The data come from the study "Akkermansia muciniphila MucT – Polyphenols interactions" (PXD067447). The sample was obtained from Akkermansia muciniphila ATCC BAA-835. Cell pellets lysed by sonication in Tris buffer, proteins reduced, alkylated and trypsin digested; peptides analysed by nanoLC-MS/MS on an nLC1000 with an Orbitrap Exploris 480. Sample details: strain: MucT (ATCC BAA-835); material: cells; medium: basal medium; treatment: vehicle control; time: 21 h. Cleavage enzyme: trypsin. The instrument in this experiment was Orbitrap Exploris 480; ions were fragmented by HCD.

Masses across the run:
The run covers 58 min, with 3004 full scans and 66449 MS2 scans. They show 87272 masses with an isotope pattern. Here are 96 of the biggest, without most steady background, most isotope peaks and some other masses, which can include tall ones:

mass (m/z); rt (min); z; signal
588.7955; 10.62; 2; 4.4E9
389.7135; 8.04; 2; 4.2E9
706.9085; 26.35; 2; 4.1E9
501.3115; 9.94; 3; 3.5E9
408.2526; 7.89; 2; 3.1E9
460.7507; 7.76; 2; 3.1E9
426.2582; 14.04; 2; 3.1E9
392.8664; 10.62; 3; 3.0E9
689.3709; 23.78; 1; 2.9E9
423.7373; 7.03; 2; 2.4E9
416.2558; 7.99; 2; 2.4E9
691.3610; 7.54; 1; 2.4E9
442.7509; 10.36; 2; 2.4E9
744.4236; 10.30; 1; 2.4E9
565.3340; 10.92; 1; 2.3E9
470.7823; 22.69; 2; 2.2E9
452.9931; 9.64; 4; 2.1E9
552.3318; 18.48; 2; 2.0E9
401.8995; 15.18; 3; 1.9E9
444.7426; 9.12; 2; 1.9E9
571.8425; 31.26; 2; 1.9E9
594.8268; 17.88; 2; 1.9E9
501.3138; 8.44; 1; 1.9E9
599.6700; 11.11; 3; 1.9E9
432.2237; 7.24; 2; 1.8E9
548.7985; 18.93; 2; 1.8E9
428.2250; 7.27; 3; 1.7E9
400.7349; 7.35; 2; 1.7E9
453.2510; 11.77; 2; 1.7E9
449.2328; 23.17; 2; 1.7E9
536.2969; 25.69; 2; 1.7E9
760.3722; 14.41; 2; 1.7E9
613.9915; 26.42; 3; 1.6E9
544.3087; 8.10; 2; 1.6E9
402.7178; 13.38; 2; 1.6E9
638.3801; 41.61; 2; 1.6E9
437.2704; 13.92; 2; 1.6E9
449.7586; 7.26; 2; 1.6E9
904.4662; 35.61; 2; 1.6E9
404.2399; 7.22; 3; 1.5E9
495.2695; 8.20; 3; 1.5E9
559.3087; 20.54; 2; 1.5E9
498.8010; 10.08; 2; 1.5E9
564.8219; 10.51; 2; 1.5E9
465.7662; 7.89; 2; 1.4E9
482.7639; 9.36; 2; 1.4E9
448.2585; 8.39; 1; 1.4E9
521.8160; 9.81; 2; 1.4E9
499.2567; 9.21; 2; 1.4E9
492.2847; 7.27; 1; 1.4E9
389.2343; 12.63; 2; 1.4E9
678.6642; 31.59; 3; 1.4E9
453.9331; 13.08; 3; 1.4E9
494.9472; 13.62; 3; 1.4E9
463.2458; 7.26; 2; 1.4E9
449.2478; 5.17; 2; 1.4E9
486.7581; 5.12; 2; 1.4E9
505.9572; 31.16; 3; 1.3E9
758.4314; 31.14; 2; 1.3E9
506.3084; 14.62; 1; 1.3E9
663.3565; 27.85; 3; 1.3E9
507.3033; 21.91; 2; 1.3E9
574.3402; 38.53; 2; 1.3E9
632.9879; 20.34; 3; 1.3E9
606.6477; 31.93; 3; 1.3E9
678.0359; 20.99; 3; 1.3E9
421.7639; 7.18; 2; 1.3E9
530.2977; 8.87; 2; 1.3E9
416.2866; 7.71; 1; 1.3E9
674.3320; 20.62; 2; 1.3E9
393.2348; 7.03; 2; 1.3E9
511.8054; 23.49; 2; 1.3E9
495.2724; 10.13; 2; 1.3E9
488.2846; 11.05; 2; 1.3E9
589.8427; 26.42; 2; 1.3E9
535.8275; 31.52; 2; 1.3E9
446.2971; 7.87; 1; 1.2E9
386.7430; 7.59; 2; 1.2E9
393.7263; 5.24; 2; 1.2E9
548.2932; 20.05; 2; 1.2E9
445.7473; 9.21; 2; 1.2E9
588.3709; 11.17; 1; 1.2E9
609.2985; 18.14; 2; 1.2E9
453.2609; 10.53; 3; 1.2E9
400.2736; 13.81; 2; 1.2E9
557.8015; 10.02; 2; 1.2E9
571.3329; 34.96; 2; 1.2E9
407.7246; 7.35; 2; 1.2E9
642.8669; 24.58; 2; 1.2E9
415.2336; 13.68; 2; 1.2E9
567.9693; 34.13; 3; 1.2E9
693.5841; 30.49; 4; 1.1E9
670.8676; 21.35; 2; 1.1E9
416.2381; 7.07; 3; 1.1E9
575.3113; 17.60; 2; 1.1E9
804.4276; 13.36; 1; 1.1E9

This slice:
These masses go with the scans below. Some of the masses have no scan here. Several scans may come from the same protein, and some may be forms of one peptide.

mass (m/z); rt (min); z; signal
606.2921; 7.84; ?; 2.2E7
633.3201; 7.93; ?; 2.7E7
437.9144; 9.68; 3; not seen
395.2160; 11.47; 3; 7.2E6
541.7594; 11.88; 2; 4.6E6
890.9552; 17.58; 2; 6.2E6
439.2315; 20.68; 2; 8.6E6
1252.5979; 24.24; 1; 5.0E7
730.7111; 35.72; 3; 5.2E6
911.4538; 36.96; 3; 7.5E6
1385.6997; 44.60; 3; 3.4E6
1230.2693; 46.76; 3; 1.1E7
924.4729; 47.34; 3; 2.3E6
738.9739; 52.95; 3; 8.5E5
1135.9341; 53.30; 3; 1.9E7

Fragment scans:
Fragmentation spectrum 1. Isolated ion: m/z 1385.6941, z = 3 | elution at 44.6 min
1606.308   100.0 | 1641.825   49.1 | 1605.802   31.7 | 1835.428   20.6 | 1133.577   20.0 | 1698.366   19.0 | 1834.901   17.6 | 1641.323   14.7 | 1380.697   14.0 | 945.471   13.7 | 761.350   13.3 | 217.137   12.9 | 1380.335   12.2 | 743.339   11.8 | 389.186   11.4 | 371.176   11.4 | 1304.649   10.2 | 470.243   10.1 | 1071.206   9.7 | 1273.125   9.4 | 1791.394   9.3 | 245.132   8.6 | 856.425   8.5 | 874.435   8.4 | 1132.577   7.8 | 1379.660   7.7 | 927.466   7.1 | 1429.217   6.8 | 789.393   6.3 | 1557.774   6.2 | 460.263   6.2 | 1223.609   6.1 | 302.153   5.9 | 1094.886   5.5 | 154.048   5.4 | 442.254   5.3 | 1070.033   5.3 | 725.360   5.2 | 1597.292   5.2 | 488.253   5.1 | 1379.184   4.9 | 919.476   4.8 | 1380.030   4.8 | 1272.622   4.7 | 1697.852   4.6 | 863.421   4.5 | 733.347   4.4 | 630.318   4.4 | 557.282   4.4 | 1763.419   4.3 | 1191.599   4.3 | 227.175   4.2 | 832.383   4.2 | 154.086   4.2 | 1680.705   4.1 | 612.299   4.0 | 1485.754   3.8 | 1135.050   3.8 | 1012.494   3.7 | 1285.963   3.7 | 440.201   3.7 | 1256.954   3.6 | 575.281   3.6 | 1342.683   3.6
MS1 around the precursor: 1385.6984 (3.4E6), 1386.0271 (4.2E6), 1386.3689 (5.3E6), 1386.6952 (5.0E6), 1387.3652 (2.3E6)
Sequence: MLGSVSGEIAPGSLVNVYDKNGELFGAGFWNESSRTPLR [fairly confident]
From: PUA domain containing protein (Amuc_1818, B2UN25)
Marked peaks:
1606.308   100.0 b31++ 13C | 1641.825   49.1 y30++ 13C | 1605.802   31.7 b31++ | 1835.428   20.6 ? | 1133.577   20.0 y20++ | 1698.366   19.0 ? | 1834.901   17.6 ? | 1641.323   14.7 y30++ | 1380.697   14.0 b15-H2O | 945.471   13.7 b10 | 761.350   13.3 b8 | 217.137   12.9 a2 | 1380.335   12.2 ? | 743.339   11.8 b8-H2O | 389.186   11.4 b4 | 371.176   11.4 b4-H2O | 1304.649   10.2 ? | 470.243   10.1 b5-H2O | 1071.206   9.7 ? | 1273.125   9.4 y22++ 13C | 1791.394   9.3 ? | 245.132   8.6 b2 | 856.425   8.5 b9-H2O | 874.435   8.4 b9 | 1132.577   7.8 ? | 1379.660   7.7 ? | 927.466   7.1 b10-H2O | 1429.217   6.8 ? | 789.393   6.3 y14++ | 1557.774   6.2 ? | 460.263   6.2 a5 | 1223.609   6.1 ? | 302.153   5.9 b3 | 1094.886   5.5 ? | 154.048   5.4 ? | 442.254   5.3 ? | 1070.033   5.3 ? | 725.360   5.2 y12++ | 1597.292   5.2 b31-NH3++ | 488.253   5.1 b5 | 1379.184   4.9 y24++ | 919.476   4.8 y16++ | 1380.030   4.8 precursor-NH3+++ | 1272.622   4.7 y22++ | 1697.852   4.6 y31++ | 863.421   4.5 ? | 733.347   4.4 ? | 630.318   4.4 ? | 557.282   4.4 b6-H2O | 1763.419   4.3 ? | 1191.599   4.3 ? | 227.175   4.2 ? | 832.383   4.2 ? | 154.086   4.2 ? | 1680.705   4.1 ? | 612.299   4.0 ? | 1485.754   3.8 ? | 1135.050   3.8 ? | 1012.494   3.7 y18++ | 1285.963   3.7 ? | 440.201   3.7 ? | 1256.954   3.6 ? | 575.281   3.6 b6 | 1342.683   3.6 ?

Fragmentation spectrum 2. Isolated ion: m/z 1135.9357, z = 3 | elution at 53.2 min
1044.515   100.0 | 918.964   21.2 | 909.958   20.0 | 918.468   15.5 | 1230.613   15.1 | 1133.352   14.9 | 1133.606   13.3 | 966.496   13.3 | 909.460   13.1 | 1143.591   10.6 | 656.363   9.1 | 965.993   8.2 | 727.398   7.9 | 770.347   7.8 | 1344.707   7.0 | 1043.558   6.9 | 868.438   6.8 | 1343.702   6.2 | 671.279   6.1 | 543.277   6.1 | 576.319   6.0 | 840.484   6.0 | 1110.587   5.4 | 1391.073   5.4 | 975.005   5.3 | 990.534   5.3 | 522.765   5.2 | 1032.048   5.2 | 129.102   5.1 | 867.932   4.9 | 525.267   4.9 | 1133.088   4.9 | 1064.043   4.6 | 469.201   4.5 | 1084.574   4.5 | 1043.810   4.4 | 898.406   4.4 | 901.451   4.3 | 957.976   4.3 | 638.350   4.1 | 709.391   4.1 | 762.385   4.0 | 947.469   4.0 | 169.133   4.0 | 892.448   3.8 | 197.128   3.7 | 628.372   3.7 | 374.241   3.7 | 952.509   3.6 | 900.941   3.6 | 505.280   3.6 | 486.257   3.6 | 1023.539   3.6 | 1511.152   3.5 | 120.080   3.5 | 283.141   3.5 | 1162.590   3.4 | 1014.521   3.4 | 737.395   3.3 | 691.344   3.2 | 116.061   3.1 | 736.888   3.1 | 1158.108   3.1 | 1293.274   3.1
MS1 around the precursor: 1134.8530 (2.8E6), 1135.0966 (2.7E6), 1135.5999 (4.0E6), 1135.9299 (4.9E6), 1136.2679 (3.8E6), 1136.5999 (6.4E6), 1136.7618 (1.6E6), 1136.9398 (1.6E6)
Sequence: no peptide assigned
Part of the spectrum fits: ALTEAGIAIENKNFFDTLLLSVPGQADAMVQK (3+, m/z 1135.60): 374.24 y3, 486.26 b5, 505.28 y4, 543.28 b6, 576.32 y5, 656.36 b7, 691.34 y6, 727.40 b8, 762.39 y7, 840.48 b9, 1044.52 y10, 1230.61 y12, 1343.70 y13

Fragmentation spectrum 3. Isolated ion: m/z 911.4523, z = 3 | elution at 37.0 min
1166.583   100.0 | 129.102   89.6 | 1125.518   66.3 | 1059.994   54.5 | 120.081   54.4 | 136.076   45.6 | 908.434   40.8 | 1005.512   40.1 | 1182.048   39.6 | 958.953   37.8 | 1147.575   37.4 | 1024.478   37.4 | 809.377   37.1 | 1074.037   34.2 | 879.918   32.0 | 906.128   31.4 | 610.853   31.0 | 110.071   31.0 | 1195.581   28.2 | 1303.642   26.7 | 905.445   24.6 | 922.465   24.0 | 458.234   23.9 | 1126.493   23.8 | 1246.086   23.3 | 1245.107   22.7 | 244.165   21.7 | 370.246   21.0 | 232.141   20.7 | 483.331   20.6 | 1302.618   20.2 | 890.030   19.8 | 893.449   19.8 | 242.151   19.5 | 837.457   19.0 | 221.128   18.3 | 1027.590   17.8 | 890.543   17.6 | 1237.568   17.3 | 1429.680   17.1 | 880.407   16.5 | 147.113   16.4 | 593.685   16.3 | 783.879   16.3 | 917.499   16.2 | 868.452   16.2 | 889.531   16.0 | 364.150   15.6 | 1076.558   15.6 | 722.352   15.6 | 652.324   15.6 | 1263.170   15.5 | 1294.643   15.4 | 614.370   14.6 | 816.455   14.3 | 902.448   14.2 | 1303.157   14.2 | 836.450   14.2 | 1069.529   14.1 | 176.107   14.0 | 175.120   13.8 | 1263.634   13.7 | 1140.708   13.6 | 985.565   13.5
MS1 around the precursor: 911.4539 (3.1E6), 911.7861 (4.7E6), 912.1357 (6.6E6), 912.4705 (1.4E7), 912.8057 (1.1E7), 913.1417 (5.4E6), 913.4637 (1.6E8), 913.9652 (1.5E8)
Sequence: KLQIMAMTGPGWDHPFLSTYPEGR [confident]
From: PUA domain containing protein (Amuc_1818, B2UN25)
Marked peaks:
1166.583   100.0 y10 | 129.102   89.6 ? | 1125.518   66.3 y20++ | 1059.994   54.5 y19++ | 120.081   54.4 imm. F | 136.076   45.6 imm. Y | 908.434   40.8 y16++ | 1005.512   40.1 ? | 1182.048   39.6 y21++ | 958.953   37.8 y17++ | 1147.575   37.4 ? | 1024.478   37.4 y18++ | 809.377   37.1 y7 | 1074.037   34.2 ? | 879.918   32.0 y15++ | 906.128   31.4 ? | 610.853   31.0 ? | 110.071   31.0 imm. H | 1195.581   28.2 ? | 1303.642   26.7 y11 | 905.445   24.6 precursor-H2O+++ | 922.465   24.0 y8 | 458.234   23.9 y4 | 1126.493   23.8 ? | 1246.086   23.3 y22++ | 1245.107   22.7 ? | 244.165   21.7 ? | 370.246   21.0 b3 | 232.141   20.7 y2 | 483.331   20.6 b4 | 1302.618   20.2 y23++ | 890.030   19.8 ? | 893.449   19.8 ? | 242.151   19.5 int. LQ | 837.457   19.0 ? | 221.128   18.3 ? | 1027.590   17.8 ? | 890.543   17.6 ? | 1237.568   17.3 y22-NH3++ | 1429.680   17.1 b13 | 880.407   16.5 ? | 147.113   16.4 ? | 593.685   16.3 ? | 783.879   16.3 b14++ | 917.499   16.2 b8 | 868.452   16.2 ? | 889.531   16.0 ? | 364.150   15.6 ? | 1076.558   15.6 ? | 722.352   15.6 y6 | 652.324   15.6 y11++ | 1263.170   15.5 ? | 1294.643   15.4 ? | 614.370   14.6 b5 | 816.455   14.3 b7 | 902.448   14.2 ? | 1303.157   14.2 ? | 836.450   14.2 ? | 1069.529   14.1 y9 | 176.107   14.0 ? | 175.120   13.8 y1 | 1263.634   13.7 ? | 1140.708   13.6 ? | 985.565   13.5 ?

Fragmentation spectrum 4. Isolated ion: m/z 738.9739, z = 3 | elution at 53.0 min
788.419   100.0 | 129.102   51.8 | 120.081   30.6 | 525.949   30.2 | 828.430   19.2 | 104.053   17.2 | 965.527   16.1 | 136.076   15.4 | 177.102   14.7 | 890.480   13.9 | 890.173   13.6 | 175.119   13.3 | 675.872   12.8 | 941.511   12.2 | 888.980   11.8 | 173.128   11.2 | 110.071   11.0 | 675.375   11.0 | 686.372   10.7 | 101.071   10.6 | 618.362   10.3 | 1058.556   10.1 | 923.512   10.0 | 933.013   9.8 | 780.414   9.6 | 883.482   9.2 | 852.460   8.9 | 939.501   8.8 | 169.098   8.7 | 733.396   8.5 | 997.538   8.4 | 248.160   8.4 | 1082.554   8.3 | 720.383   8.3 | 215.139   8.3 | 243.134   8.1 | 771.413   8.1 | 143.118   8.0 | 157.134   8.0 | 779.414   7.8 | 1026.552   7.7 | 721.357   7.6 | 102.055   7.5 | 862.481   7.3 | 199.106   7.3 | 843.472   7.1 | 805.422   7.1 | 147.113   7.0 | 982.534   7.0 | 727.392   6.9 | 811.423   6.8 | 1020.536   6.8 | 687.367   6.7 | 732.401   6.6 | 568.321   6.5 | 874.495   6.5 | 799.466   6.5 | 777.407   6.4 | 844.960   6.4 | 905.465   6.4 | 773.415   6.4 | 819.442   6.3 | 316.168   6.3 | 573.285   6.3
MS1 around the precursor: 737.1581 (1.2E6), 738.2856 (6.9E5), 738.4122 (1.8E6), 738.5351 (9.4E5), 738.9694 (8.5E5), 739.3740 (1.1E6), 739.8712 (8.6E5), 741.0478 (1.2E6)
Sequence: no peptide assigned

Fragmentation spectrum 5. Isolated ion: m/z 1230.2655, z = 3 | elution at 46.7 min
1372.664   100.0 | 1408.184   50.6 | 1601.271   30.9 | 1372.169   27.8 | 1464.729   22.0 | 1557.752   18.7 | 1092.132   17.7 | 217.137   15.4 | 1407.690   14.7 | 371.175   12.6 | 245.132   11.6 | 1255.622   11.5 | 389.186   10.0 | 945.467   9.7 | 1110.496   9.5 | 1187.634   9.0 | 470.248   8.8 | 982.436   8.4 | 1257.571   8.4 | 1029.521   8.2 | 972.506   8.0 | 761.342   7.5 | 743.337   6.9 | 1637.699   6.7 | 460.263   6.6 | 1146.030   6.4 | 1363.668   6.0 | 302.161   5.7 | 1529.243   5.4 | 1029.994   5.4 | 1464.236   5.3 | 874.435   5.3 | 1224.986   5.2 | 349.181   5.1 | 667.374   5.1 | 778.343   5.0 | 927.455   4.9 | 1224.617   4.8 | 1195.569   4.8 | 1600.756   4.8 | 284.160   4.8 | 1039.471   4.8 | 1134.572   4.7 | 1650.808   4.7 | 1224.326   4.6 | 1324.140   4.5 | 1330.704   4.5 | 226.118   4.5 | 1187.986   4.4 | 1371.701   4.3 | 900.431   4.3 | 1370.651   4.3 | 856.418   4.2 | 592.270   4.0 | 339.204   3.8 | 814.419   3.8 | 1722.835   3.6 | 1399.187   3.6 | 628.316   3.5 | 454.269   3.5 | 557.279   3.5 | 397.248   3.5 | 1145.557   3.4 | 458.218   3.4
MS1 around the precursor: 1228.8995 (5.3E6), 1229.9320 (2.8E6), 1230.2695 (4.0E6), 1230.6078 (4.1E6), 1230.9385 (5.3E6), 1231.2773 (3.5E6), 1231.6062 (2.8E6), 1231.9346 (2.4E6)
Relative to scan 1, the neutral mass is about 466.29 Da lighter. Recurring here: that scan's b2, b4, b8, b9 and b10. Shifted by that mass, divided by the ion's charge: scan 1's y20++ to 900.43 (y16++ here), y22++ to 1039.47 (y18++ here), y24++ to 1146.03 (y20++ here), y30++ to 1408.18 (y26++ here), y31++ to 1464.73 (y27++ here).
Sequence: MLGSVSGEIAPGSLVNVYDKN[Deamidated]GELFGAGFWNESSR [confident]
From: PUA domain containing protein (Amuc_1818, B2UN25)
Marked peaks:
1372.664   100.0 y25++ | 1408.184   50.6 y26++ | 1601.271   30.9 y30++ | 1372.169   27.8 ? | 1464.729   22.0 y27++ | 1557.752   18.7 y29++ | 1092.132   17.7 ? | 217.137   15.4 a2 | 1407.690   14.7 ? | 371.175   12.6 b4-H2O | 245.132   11.6 b2 | 1255.622   11.5 ? | 389.186   10.0 b4 | 945.467   9.7 b10 | 1110.496   9.5 y10 | 1187.634   9.0 ? | 470.248   8.8 b5-H2O | 982.436   8.4 y8 | 1257.571   8.4 y11 | 1029.521   8.2 ? | 972.506   8.0 ? | 761.342   7.5 b8 | 743.337   6.9 b8-H2O | 1637.699   6.7 ? | 460.263   6.6 ? | 1146.030   6.4 y20++ | 1363.668   6.0 y25-H2O++ | 302.161   5.7 ? | 1529.243   5.4 y28++ | 1029.994   5.4 ? | 1464.236   5.3 ? | 874.435   5.3 b9 | 1224.986   5.2 ? | 349.181   5.1 y3 | 667.374   5.1 ? | 778.343   5.0 y6 | 927.455   4.9 b10-H2O | 1224.617   4.8 ? | 1195.569   4.8 y21++ | 1600.756   4.8 ? | 284.160   4.8 ? | 1039.471   4.8 y18++ | 1134.572   4.7 ? | 1650.808   4.7 y31++ | 1224.326   4.6 ? | 1324.140   4.5 y24++ | 1330.704   4.5 ? | 226.118   4.5 int. APG | 1187.986   4.4 ? | 1371.701   4.3 ? | 900.431   4.3 y16++ | 1370.651   4.3 y12 | 856.418   4.2 b9-H2O | 592.270   4.0 y5 | 339.204   3.8 int. IAPG | 814.419   3.8 ? | 1722.835   3.6 y33++ | 1399.187   3.6 y26-H2O++ | 628.316   3.5 ? | 454.269   3.5 int. PGSLV | 557.279   3.5 b6-H2O | 397.248   3.5 ? | 1145.557   3.4 ? | 458.218   3.4 ?

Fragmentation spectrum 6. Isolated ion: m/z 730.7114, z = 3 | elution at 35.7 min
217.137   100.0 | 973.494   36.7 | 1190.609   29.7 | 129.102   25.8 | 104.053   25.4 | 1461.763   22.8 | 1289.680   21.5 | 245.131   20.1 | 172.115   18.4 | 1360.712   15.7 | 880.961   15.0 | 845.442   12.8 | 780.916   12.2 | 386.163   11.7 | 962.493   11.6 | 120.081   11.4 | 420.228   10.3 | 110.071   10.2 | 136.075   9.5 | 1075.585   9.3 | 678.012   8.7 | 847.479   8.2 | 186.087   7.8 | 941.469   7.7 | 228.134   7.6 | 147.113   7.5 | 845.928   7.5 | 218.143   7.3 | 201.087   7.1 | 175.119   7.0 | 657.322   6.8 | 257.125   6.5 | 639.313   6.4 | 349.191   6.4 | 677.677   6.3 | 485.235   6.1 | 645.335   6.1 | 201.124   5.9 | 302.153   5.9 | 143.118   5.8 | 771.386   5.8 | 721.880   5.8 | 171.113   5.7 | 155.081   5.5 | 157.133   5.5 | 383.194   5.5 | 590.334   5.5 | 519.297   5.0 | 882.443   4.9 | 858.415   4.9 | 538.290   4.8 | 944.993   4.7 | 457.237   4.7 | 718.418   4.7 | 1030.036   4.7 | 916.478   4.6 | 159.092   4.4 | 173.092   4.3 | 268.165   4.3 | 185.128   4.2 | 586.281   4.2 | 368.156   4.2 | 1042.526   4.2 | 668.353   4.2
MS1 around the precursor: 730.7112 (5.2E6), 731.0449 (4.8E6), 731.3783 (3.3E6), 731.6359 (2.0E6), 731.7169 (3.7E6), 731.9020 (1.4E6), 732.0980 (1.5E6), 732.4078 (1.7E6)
Sequence: MLGGAAEVTAVDLDEKAVAMAK [confident]
From: PUA domain containing protein (Amuc_1818, B2UN25)
Marked peaks:
217.137   100.0 a2 | 973.494   36.7 y20++ | 1190.609   29.7 y11 | 129.102   25.8 y1-H2O | 104.053   25.4 imm. M | 1461.763   22.8 y14 | 1289.680   21.5 y12 | 245.131   20.1 b2 | 172.115   18.4 ? | 1360.712   15.7 y13 | 880.961   15.0 y17++ | 845.442   12.8 y16++ | 780.916   12.2 y15++ | 386.163   11.7 ? | 962.493   11.6 y9 | 120.081   11.4 ? | 420.228   10.3 y4 | 110.071   10.2 ? | 136.075   9.5 ? | 1075.585   9.3 y10 | 678.012   8.7 ? | 847.479   8.2 y8 | 186.087   7.8 int. GGA | 941.469   7.7 ? | 228.134   7.6 int. LGG | 147.113   7.5 y1 | 845.928   7.5 ? | 218.143   7.3 a2 13C | 201.087   7.1 int. AE | 175.119   7.0 ? | 657.322   6.8 ? | 257.125   6.5 int. GGAA | 639.313   6.4 ? | 349.191   6.4 y3 | 677.677   6.3 ? | 485.235   6.1 ? | 645.335   6.1 y12++ | 201.124   5.9 y2-NH3 | 302.153   5.9 b3 | 143.118   5.8 int. LG-CO | 771.386   5.8 ? | 721.880   5.8 ? | 171.113   5.7 int. LG | 155.081   5.5 int. TA-H2O | 157.133   5.5 ? | 383.194   5.5 ? | 590.334   5.5 y6 | 519.297   5.0 y5 | 882.443   4.9 ? | 858.415   4.9 ? | 538.290   4.8 y10++ | 944.993   4.7 y19++ | 457.237   4.7 ? | 718.418   4.7 y7 | 1030.036   4.7 y21++ | 916.478   4.6 y18++ | 159.092   4.4 ? | 173.092   4.3 int. TA | 268.165   4.3 ? | 185.128   4.2 ? | 586.281   4.2 ? | 368.156   4.2 ? | 1042.526   4.2 ? | 668.353   4.2 ?

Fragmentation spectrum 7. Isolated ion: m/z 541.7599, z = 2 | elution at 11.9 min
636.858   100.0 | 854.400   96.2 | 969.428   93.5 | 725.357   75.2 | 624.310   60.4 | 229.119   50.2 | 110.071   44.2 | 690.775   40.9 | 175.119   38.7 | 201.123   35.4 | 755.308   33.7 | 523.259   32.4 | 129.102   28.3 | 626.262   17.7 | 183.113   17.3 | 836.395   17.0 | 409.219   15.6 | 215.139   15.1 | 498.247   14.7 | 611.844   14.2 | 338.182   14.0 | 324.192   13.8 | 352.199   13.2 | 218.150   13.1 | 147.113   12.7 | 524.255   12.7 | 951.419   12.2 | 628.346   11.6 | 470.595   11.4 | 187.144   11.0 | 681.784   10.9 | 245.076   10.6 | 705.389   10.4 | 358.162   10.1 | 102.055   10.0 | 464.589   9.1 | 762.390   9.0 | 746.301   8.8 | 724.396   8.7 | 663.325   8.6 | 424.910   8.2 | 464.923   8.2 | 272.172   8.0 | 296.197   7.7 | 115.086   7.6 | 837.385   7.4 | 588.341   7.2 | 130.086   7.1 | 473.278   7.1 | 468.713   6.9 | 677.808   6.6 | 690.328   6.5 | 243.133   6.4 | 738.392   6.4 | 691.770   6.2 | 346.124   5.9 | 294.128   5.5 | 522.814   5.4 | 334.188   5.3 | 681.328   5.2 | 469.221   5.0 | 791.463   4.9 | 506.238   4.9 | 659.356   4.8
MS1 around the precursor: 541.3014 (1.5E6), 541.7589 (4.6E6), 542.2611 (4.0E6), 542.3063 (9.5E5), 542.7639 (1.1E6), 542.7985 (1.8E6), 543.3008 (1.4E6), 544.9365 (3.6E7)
Sequence: LDETTNAYR [confident]
From: PUA domain containing protein (Amuc_1818, B2UN25)
Marked peaks:
636.858   100.0 ? | 854.400   96.2 y7 | 969.428   93.5 y8 | 725.357   75.2 y6 | 624.310   60.4 y5 | 229.119   50.2 b2 | 110.071   44.2 ? | 690.775   40.9 ? | 175.119   38.7 y1 | 201.123   35.4 a2 | 755.308   33.7 ? | 523.259   32.4 y4 | 129.102   28.3 ? | 626.262   17.7 ? | 183.113   17.3 ? | 836.395   17.0 y7-H2O | 409.219   15.6 y3 | 215.139   15.1 ? | 498.247   14.7 ? | 611.844   14.2 ? | 338.182   14.0 y2 | 324.192   13.8 ? | 352.199   13.2 ? | 218.150   13.1 ? | 147.113   12.7 ? | 524.255   12.7 ? | 951.419   12.2 y8-H2O | 628.346   11.6 ? | 470.595   11.4 ? | 187.144   11.0 ? | 681.784   10.9 ? | 245.076   10.6 int. DE | 705.389   10.4 ? | 358.162   10.1 b3 | 102.055   10.0 imm. E | 464.589   9.1 ? | 762.390   9.0 ? | 746.301   8.8 ? | 724.396   8.7 ? | 663.325   8.6 ? | 424.910   8.2 ? | 464.923   8.2 ? | 272.172   8.0 ? | 296.197   7.7 ? | 115.086   7.6 ? | 837.385   7.4 ? | 588.341   7.2 ? | 130.086   7.1 ? | 473.278   7.1 ? | 468.713   6.9 ? | 677.808   6.6 ? | 690.328   6.5 ? | 243.133   6.4 ? | 738.392   6.4 ? | 691.770   6.2 ? | 346.124   5.9 int. DET | 294.128   5.5 ? | 522.814   5.4 ? | 334.188   5.3 ? | 681.328   5.2 ? | 469.221   5.0 ? | 791.463   4.9 ? | 506.238   4.9 y4-NH3 | 659.356   4.8 ?

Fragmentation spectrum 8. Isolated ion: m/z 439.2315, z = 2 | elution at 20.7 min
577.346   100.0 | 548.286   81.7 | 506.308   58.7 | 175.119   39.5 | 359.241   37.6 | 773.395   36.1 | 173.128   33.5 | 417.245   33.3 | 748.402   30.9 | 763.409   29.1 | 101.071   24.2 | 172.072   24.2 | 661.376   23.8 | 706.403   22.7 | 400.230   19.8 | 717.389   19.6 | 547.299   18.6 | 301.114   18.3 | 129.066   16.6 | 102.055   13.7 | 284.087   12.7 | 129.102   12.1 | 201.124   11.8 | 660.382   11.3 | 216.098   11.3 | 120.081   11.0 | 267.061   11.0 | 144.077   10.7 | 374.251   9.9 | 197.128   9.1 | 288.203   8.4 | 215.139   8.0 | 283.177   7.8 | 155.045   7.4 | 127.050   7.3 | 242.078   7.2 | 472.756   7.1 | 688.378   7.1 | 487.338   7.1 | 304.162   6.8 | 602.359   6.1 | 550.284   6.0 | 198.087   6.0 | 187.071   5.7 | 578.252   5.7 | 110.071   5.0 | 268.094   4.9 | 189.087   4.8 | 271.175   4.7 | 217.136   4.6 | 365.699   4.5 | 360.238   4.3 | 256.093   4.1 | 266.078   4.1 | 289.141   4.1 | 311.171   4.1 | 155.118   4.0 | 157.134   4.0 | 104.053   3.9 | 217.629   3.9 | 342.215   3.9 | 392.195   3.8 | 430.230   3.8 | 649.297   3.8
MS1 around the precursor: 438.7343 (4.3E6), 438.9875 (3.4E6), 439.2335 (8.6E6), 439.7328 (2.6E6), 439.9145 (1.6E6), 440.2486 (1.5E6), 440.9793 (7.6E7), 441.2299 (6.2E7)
Sequence: NGEAFALR [confident]
From: Holo-[acyl-carrier-protein] synthase (acpS, B2URE8)
Marked peaks:
577.346   100.0 y5 | 548.286   81.7 ? | 506.308   58.7 y4 | 175.119   39.5 y1 | 359.241   37.6 y3 | 773.395   36.1 ? | 173.128   33.5 ? | 417.245   33.3 ? | 748.402   30.9 ? | 763.409   29.1 y7 | 101.071   24.2 ? | 172.072   24.2 b2 | 661.376   23.8 ? | 706.403   22.7 ? | 400.230   19.8 ? | 717.389   19.6 ? | 547.299   18.6 ? | 301.114   18.3 b3 | 129.066   16.6 ? | 102.055   13.7 imm. E | 284.087   12.7 b3-NH3 | 129.102   12.1 ? | 201.124   11.8 ? | 660.382   11.3 ? | 216.098   11.3 ? | 120.081   11.0 imm. F | 267.061   11.0 ? | 144.077   10.7 a2 | 374.251   9.9 ? | 197.128   9.1 ? | 288.203   8.4 y2 | 215.139   8.0 ? | 283.177   7.8 ? | 155.045   7.4 b2-NH3 | 127.050   7.3 ? | 242.078   7.2 ? | 472.756   7.1 ? | 688.378   7.1 y6-H2O | 487.338   7.1 ? | 304.162   6.8 ? | 602.359   6.1 ? | 550.284   6.0 ? | 198.087   6.0 ? | 187.071   5.7 ? | 578.252   5.7 ? | 110.071   5.0 ? | 268.094   4.9 ? | 189.087   4.8 ? | 271.175   4.7 y2-NH3 | 217.136   4.6 ? | 365.699   4.5 ? | 360.238   4.3 ? | 256.093   4.1 ? | 266.078   4.1 ? | 289.141   4.1 ? | 311.171   4.1 ? | 155.118   4.0 ? | 157.134   4.0 ? | 104.053   3.9 ? | 217.629   3.9 ? | 342.215   3.9 y3-NH3 | 392.195   3.8 ? | 430.230   3.8 ? | 649.297   3.8 ?
Likely also present: QLTHDAGLTVDDIAKR (4+, m/z 438.99): 374.25 y3, 487.34 y4, 602.36 y5, 717.39 y6

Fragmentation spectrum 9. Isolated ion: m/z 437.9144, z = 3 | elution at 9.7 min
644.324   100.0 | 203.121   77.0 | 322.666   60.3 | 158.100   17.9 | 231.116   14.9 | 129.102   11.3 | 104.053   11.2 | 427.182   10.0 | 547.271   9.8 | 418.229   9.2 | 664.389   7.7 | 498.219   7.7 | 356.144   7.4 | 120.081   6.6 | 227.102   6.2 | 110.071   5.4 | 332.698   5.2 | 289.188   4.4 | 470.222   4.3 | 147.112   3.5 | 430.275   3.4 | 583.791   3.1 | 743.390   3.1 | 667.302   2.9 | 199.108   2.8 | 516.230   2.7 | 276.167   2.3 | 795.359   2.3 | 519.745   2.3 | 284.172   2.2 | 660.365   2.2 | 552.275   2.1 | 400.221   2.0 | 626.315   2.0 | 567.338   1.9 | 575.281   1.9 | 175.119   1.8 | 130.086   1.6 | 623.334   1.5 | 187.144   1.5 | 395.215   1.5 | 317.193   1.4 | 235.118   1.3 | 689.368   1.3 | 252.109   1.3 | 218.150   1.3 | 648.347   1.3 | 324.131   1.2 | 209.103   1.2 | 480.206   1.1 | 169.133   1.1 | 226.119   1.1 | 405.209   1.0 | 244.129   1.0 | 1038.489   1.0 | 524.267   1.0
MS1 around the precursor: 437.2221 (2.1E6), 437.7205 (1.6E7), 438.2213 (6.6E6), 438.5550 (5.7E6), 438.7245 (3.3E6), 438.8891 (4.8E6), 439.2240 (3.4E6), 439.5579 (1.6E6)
Sequence: KHADPVPHLAAR [fairly confident]
From: Holo-[acyl-carrier-protein] synthase (acpS, B2URE8)
Marked peaks:
644.324   100.0 ? | 203.121   77.0 ? | 322.666   60.3 ? | 158.100   17.9 ? | 231.116   14.9 ? | 129.102   11.3 ? | 104.053   11.2 ? | 427.182   10.0 ? | 547.271   9.8 ? | 418.229   9.2 ? | 664.389   7.7 y6 | 498.219   7.7 ? | 356.144   7.4 ? | 120.081   6.6 ? | 227.102   6.2 ? | 110.071   5.4 imm. H | 332.698   5.2 y6++ | 289.188   4.4 ? | 470.222   4.3 ? | 147.112   3.5 ? | 430.275   3.4 y4 | 583.791   3.1 ? | 743.390   3.1 ? | 667.302   2.9 ? | 199.108   2.8 ? | 516.230   2.7 ? | 276.167   2.3 ? | 795.359   2.3 ? | 519.745   2.3 ? | 284.172   2.2 y5++ | 660.365   2.2 ? | 552.275   2.1 ? | 400.221   2.0 ? | 626.315   2.0 ? | 567.338   1.9 y5 | 575.281   1.9 ? | 175.119   1.8 y1 | 130.086   1.6 ? | 623.334   1.5 ? | 187.144   1.5 ? | 395.215   1.5 y11+++ | 317.193   1.4 y3 | 235.118   1.3 ? | 689.368   1.3 ? | 252.109   1.3 ? | 218.150   1.3 ? | 648.347   1.3 b6 | 324.131   1.2 ? | 209.103   1.2 ? | 480.206   1.1 ? | 169.133   1.1 ? | 226.119   1.1 ? | 405.209   1.0 ? | 244.129   1.0 ? | 1038.489   1.0 ? | 524.267   1.0 ?
Likely also present: MVPEEAAK (2+, m/z 437.72): 147.11 y1, 218.15 y2, 231.12 b2, 289.19 y3, 418.23 y4, 547.27 y5, 644.32 y6, 743.39 y7

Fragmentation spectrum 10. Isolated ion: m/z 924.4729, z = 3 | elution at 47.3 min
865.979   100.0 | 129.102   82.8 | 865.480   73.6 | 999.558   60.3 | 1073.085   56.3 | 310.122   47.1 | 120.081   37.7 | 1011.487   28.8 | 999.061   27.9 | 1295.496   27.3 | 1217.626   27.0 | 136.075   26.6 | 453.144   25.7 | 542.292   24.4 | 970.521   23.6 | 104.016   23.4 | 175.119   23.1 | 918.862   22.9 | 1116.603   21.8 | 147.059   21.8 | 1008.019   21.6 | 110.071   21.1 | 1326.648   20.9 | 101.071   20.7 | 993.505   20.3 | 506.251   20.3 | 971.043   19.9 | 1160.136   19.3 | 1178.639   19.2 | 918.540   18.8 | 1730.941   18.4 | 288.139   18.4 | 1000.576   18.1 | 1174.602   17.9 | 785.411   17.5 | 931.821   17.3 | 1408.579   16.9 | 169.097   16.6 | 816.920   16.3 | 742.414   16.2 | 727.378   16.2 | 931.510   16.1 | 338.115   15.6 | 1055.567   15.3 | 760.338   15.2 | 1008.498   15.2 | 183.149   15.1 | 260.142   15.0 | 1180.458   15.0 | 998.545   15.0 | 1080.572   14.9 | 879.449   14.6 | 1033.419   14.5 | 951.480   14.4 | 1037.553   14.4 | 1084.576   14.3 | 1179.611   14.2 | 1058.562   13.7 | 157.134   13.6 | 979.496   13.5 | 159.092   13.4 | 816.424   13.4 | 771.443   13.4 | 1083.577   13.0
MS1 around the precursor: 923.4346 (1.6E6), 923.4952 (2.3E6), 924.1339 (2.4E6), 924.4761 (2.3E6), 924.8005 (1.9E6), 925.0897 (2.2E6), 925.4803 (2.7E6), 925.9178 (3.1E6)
Sequence: no confident match

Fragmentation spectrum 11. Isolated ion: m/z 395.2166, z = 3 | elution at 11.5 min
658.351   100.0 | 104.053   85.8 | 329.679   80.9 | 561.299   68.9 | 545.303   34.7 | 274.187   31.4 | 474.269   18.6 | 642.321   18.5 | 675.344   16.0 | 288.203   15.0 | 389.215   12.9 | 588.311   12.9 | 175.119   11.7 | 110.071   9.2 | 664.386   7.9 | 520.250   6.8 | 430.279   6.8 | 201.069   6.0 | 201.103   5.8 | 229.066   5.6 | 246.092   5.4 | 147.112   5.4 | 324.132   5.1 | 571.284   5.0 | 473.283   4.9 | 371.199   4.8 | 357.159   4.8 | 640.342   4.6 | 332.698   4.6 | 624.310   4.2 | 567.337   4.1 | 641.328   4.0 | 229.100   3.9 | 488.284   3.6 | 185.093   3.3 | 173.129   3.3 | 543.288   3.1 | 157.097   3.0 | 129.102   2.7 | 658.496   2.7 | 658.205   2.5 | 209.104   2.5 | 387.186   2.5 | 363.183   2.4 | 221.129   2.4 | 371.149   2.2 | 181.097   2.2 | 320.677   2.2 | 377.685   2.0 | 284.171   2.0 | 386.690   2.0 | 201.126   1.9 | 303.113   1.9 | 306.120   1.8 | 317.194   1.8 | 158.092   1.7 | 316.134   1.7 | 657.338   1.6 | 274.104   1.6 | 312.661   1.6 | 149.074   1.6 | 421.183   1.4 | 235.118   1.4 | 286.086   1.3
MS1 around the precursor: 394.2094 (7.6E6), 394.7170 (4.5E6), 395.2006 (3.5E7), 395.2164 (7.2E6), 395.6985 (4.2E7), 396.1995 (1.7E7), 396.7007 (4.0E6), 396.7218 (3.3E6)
Compared with scan 9, this peptide measures about 128.09 Da lighter. The peaks in common include that scan's y1, y3, y4, y5, y5++, y6 and y6++. Moved by the same mass: scan 9's b6 to 520.25 (b5 here).
Sequence: HADPVPHLAAR [fairly confident]
From: Holo-[acyl-carrier-protein] synthase (acpS, B2URE8)
Marked peaks:
658.351   100.0 ? | 104.053   85.8 ? | 329.679   80.9 ? | 561.299   68.9 ? | 545.303   34.7 ? | 274.187   31.4 ? | 474.269   18.6 ? | 642.321   18.5 ? | 675.344   16.0 ? | 288.203   15.0 ? | 389.215   12.9 precursor-H2O+++ | 588.311   12.9 ? | 175.119   11.7 y1 | 110.071   9.2 imm. H | 664.386   7.9 y6 | 520.250   6.8 b5 | 430.279   6.8 y4 | 201.069   6.0 ? | 201.103   5.8 ? | 229.066   5.6 ? | 246.092   5.4 ? | 147.112   5.4 ? | 324.132   5.1 b3 | 571.284   5.0 ? | 473.283   4.9 ? | 371.199   4.8 ? | 357.159   4.8 ? | 640.342   4.6 ? | 332.698   4.6 y6++ | 624.310   4.2 ? | 567.337   4.1 y5 | 641.328   4.0 ? | 229.100   3.9 ? | 488.284   3.6 ? | 185.093   3.3 ? | 173.129   3.3 ? | 543.288   3.1 ? | 157.097   3.0 ? | 129.102   2.7 ? | 658.496   2.7 ? | 658.205   2.5 ? | 209.104   2.5 b2 | 387.186   2.5 ? | 363.183   2.4 ? | 221.129   2.4 ? | 371.149   2.2 ? | 181.097   2.2 ? | 320.677   2.2 ? | 377.685   2.0 b7++ | 284.171   2.0 y5++ | 386.690   2.0 ? | 201.126   1.9 ? | 303.113   1.9 ? | 306.120   1.8 b3-H2O | 317.194   1.8 y3 | 158.092   1.7 y1-NH3 | 316.134   1.7 ? | 657.338   1.6 ? | 274.104   1.6 ? | 312.661   1.6 ? | 149.074   1.6 ? | 421.183   1.4 b4 | 235.118   1.4 ? | 286.086   1.3 ?
Likely also present: MPSGEIR (2+, m/z 395.20): 229.10 b2, 288.20 y2, 316.13 b3, 474.27 y4, 561.30 y5, 658.35 y6

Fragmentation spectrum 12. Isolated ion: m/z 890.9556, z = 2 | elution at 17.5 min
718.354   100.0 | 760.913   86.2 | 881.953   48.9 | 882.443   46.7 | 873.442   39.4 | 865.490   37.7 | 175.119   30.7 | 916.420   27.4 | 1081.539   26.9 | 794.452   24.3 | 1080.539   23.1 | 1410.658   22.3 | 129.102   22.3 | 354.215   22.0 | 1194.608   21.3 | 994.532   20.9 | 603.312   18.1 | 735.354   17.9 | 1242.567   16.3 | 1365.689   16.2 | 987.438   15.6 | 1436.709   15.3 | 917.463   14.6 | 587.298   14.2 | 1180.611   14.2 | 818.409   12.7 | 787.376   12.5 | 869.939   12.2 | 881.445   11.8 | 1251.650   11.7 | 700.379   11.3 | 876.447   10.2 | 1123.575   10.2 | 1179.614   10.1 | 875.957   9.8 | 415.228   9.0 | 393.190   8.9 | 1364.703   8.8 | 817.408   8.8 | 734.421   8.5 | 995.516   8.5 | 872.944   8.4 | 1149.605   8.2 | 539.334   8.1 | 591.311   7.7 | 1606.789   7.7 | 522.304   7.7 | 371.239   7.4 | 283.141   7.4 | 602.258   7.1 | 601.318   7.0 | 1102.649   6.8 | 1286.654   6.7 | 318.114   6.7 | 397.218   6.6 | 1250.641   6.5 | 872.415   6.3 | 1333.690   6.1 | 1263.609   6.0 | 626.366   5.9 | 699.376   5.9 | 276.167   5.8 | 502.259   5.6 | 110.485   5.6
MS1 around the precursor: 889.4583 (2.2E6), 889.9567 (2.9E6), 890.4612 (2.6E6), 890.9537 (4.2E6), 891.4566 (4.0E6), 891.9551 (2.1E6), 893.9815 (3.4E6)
Sequence: MEGIRAEEAPASPAPVR [confident]
From: PUA domain containing protein (Amuc_1818, B2UN25)
Marked peaks:
718.354   100.0 ? | 760.913   86.2 y15++ | 881.953   48.9 precursor-H2O++ | 882.443   46.7 precursor-NH3++ | 873.442   39.4 ? | 865.490   37.7 y9 | 175.119   30.7 y1 | 916.420   27.4 b8 | 1081.539   26.9 ? | 794.452   24.3 y8 | 1080.539   23.1 ? | 1410.658   22.3 b14 | 129.102   22.3 ? | 354.215   22.0 y3-NH3 | 1194.608   21.3 y12 | 994.532   20.9 y10 | 603.312   18.1 ? | 735.354   17.9 ? | 1242.567   16.3 b12 | 1365.689   16.2 ? | 987.438   15.6 ? | 1436.709   15.3 ? | 917.463   14.6 ? | 587.298   14.2 b5 | 1180.611   14.2 ? | 818.409   12.7 ? | 787.376   12.5 b7 | 869.939   12.2 ? | 881.445   11.8 ? | 1251.650   11.7 ? | 700.379   11.3 ? | 876.447   10.2 ? | 1123.575   10.2 y11 | 1179.614   10.1 ? | 875.957   9.8 ? | 415.228   9.0 ? | 393.190   8.9 ? | 1364.703   8.8 ? | 817.408   8.8 ? | 734.421   8.5 ? | 995.516   8.5 ? | 872.944   8.4 ? | 1149.605   8.2 ? | 539.334   8.1 y5 | 591.311   7.7 ? | 1606.789   7.7 b16 | 522.304   7.7 y5-NH3 | 371.239   7.4 y3 | 283.141   7.4 ? | 602.258   7.1 ? | 601.318   7.0 ? | 1102.649   6.8 ? | 1286.654   6.7 ? | 318.114   6.7 b3 | 397.218   6.6 ? | 1250.641   6.5 ? | 872.415   6.3 ? | 1333.690   6.1 y13-NH3 | 1263.609   6.0 ? | 626.366   5.9 y6 | 699.376   5.9 ? | 276.167   5.8 ? | 502.259   5.6 ? | 110.485   5.6 ?
Likely also present: AGSKANAVYVVDTPETR (2+, m/z 889.45): 276.17 y2, 415.23 b5, 502.26 y4, 603.31 y5, 699.38 b8, 817.41 y7

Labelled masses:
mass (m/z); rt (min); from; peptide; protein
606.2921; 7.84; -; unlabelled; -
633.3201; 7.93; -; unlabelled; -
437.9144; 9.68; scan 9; KHADPVPHLAAR; acpS
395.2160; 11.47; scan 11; HADPVPHLAAR; acpS
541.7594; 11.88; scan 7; LDETTNAYR; PUA domain containing protein (B2UN25)
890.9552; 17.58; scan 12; MEGIRAEEAPASPAPVR; PUA domain containing protein (B2UN25)
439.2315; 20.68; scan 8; NGEAFALR; acpS
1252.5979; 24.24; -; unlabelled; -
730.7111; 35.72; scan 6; MLGGAAEVTAVDLDEKAVAMAK; PUA domain containing protein (B2UN25)
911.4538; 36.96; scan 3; KLQIMAMTGPGWDHPFLSTYPEGR; PUA domain containing protein (B2UN25)
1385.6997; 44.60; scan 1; MLGSVSGEIAPGSLVNVYDKNGELFGAGFWNESSRTPLR; PUA domain containing protein (B2UN25)
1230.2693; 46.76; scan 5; MLGSVSGEIAPGSLVNVYDKN[Deamidated]GELFGAGFWNESSR; PUA domain containing protein (B2UN25)
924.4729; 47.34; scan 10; unlabelled; -
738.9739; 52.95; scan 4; unlabelled; -
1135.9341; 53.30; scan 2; unlabelled; -

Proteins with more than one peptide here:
- Scans 1, 3, 5, 6, 7 and 12: 6 peptides of PUA domain containing protein (Amuc_1818, B2UN25). These scans cover residues 66-104, 135-143, 204-220, 279-300 and 400-423 of its 433 residues.
- Scans 8, 9 and 11: 3 peptides of Holo-[acyl-carrier-protein] synthase (acpS, B2URE8). These scans cover residues 24-31 and 43-54 of its 128 residues.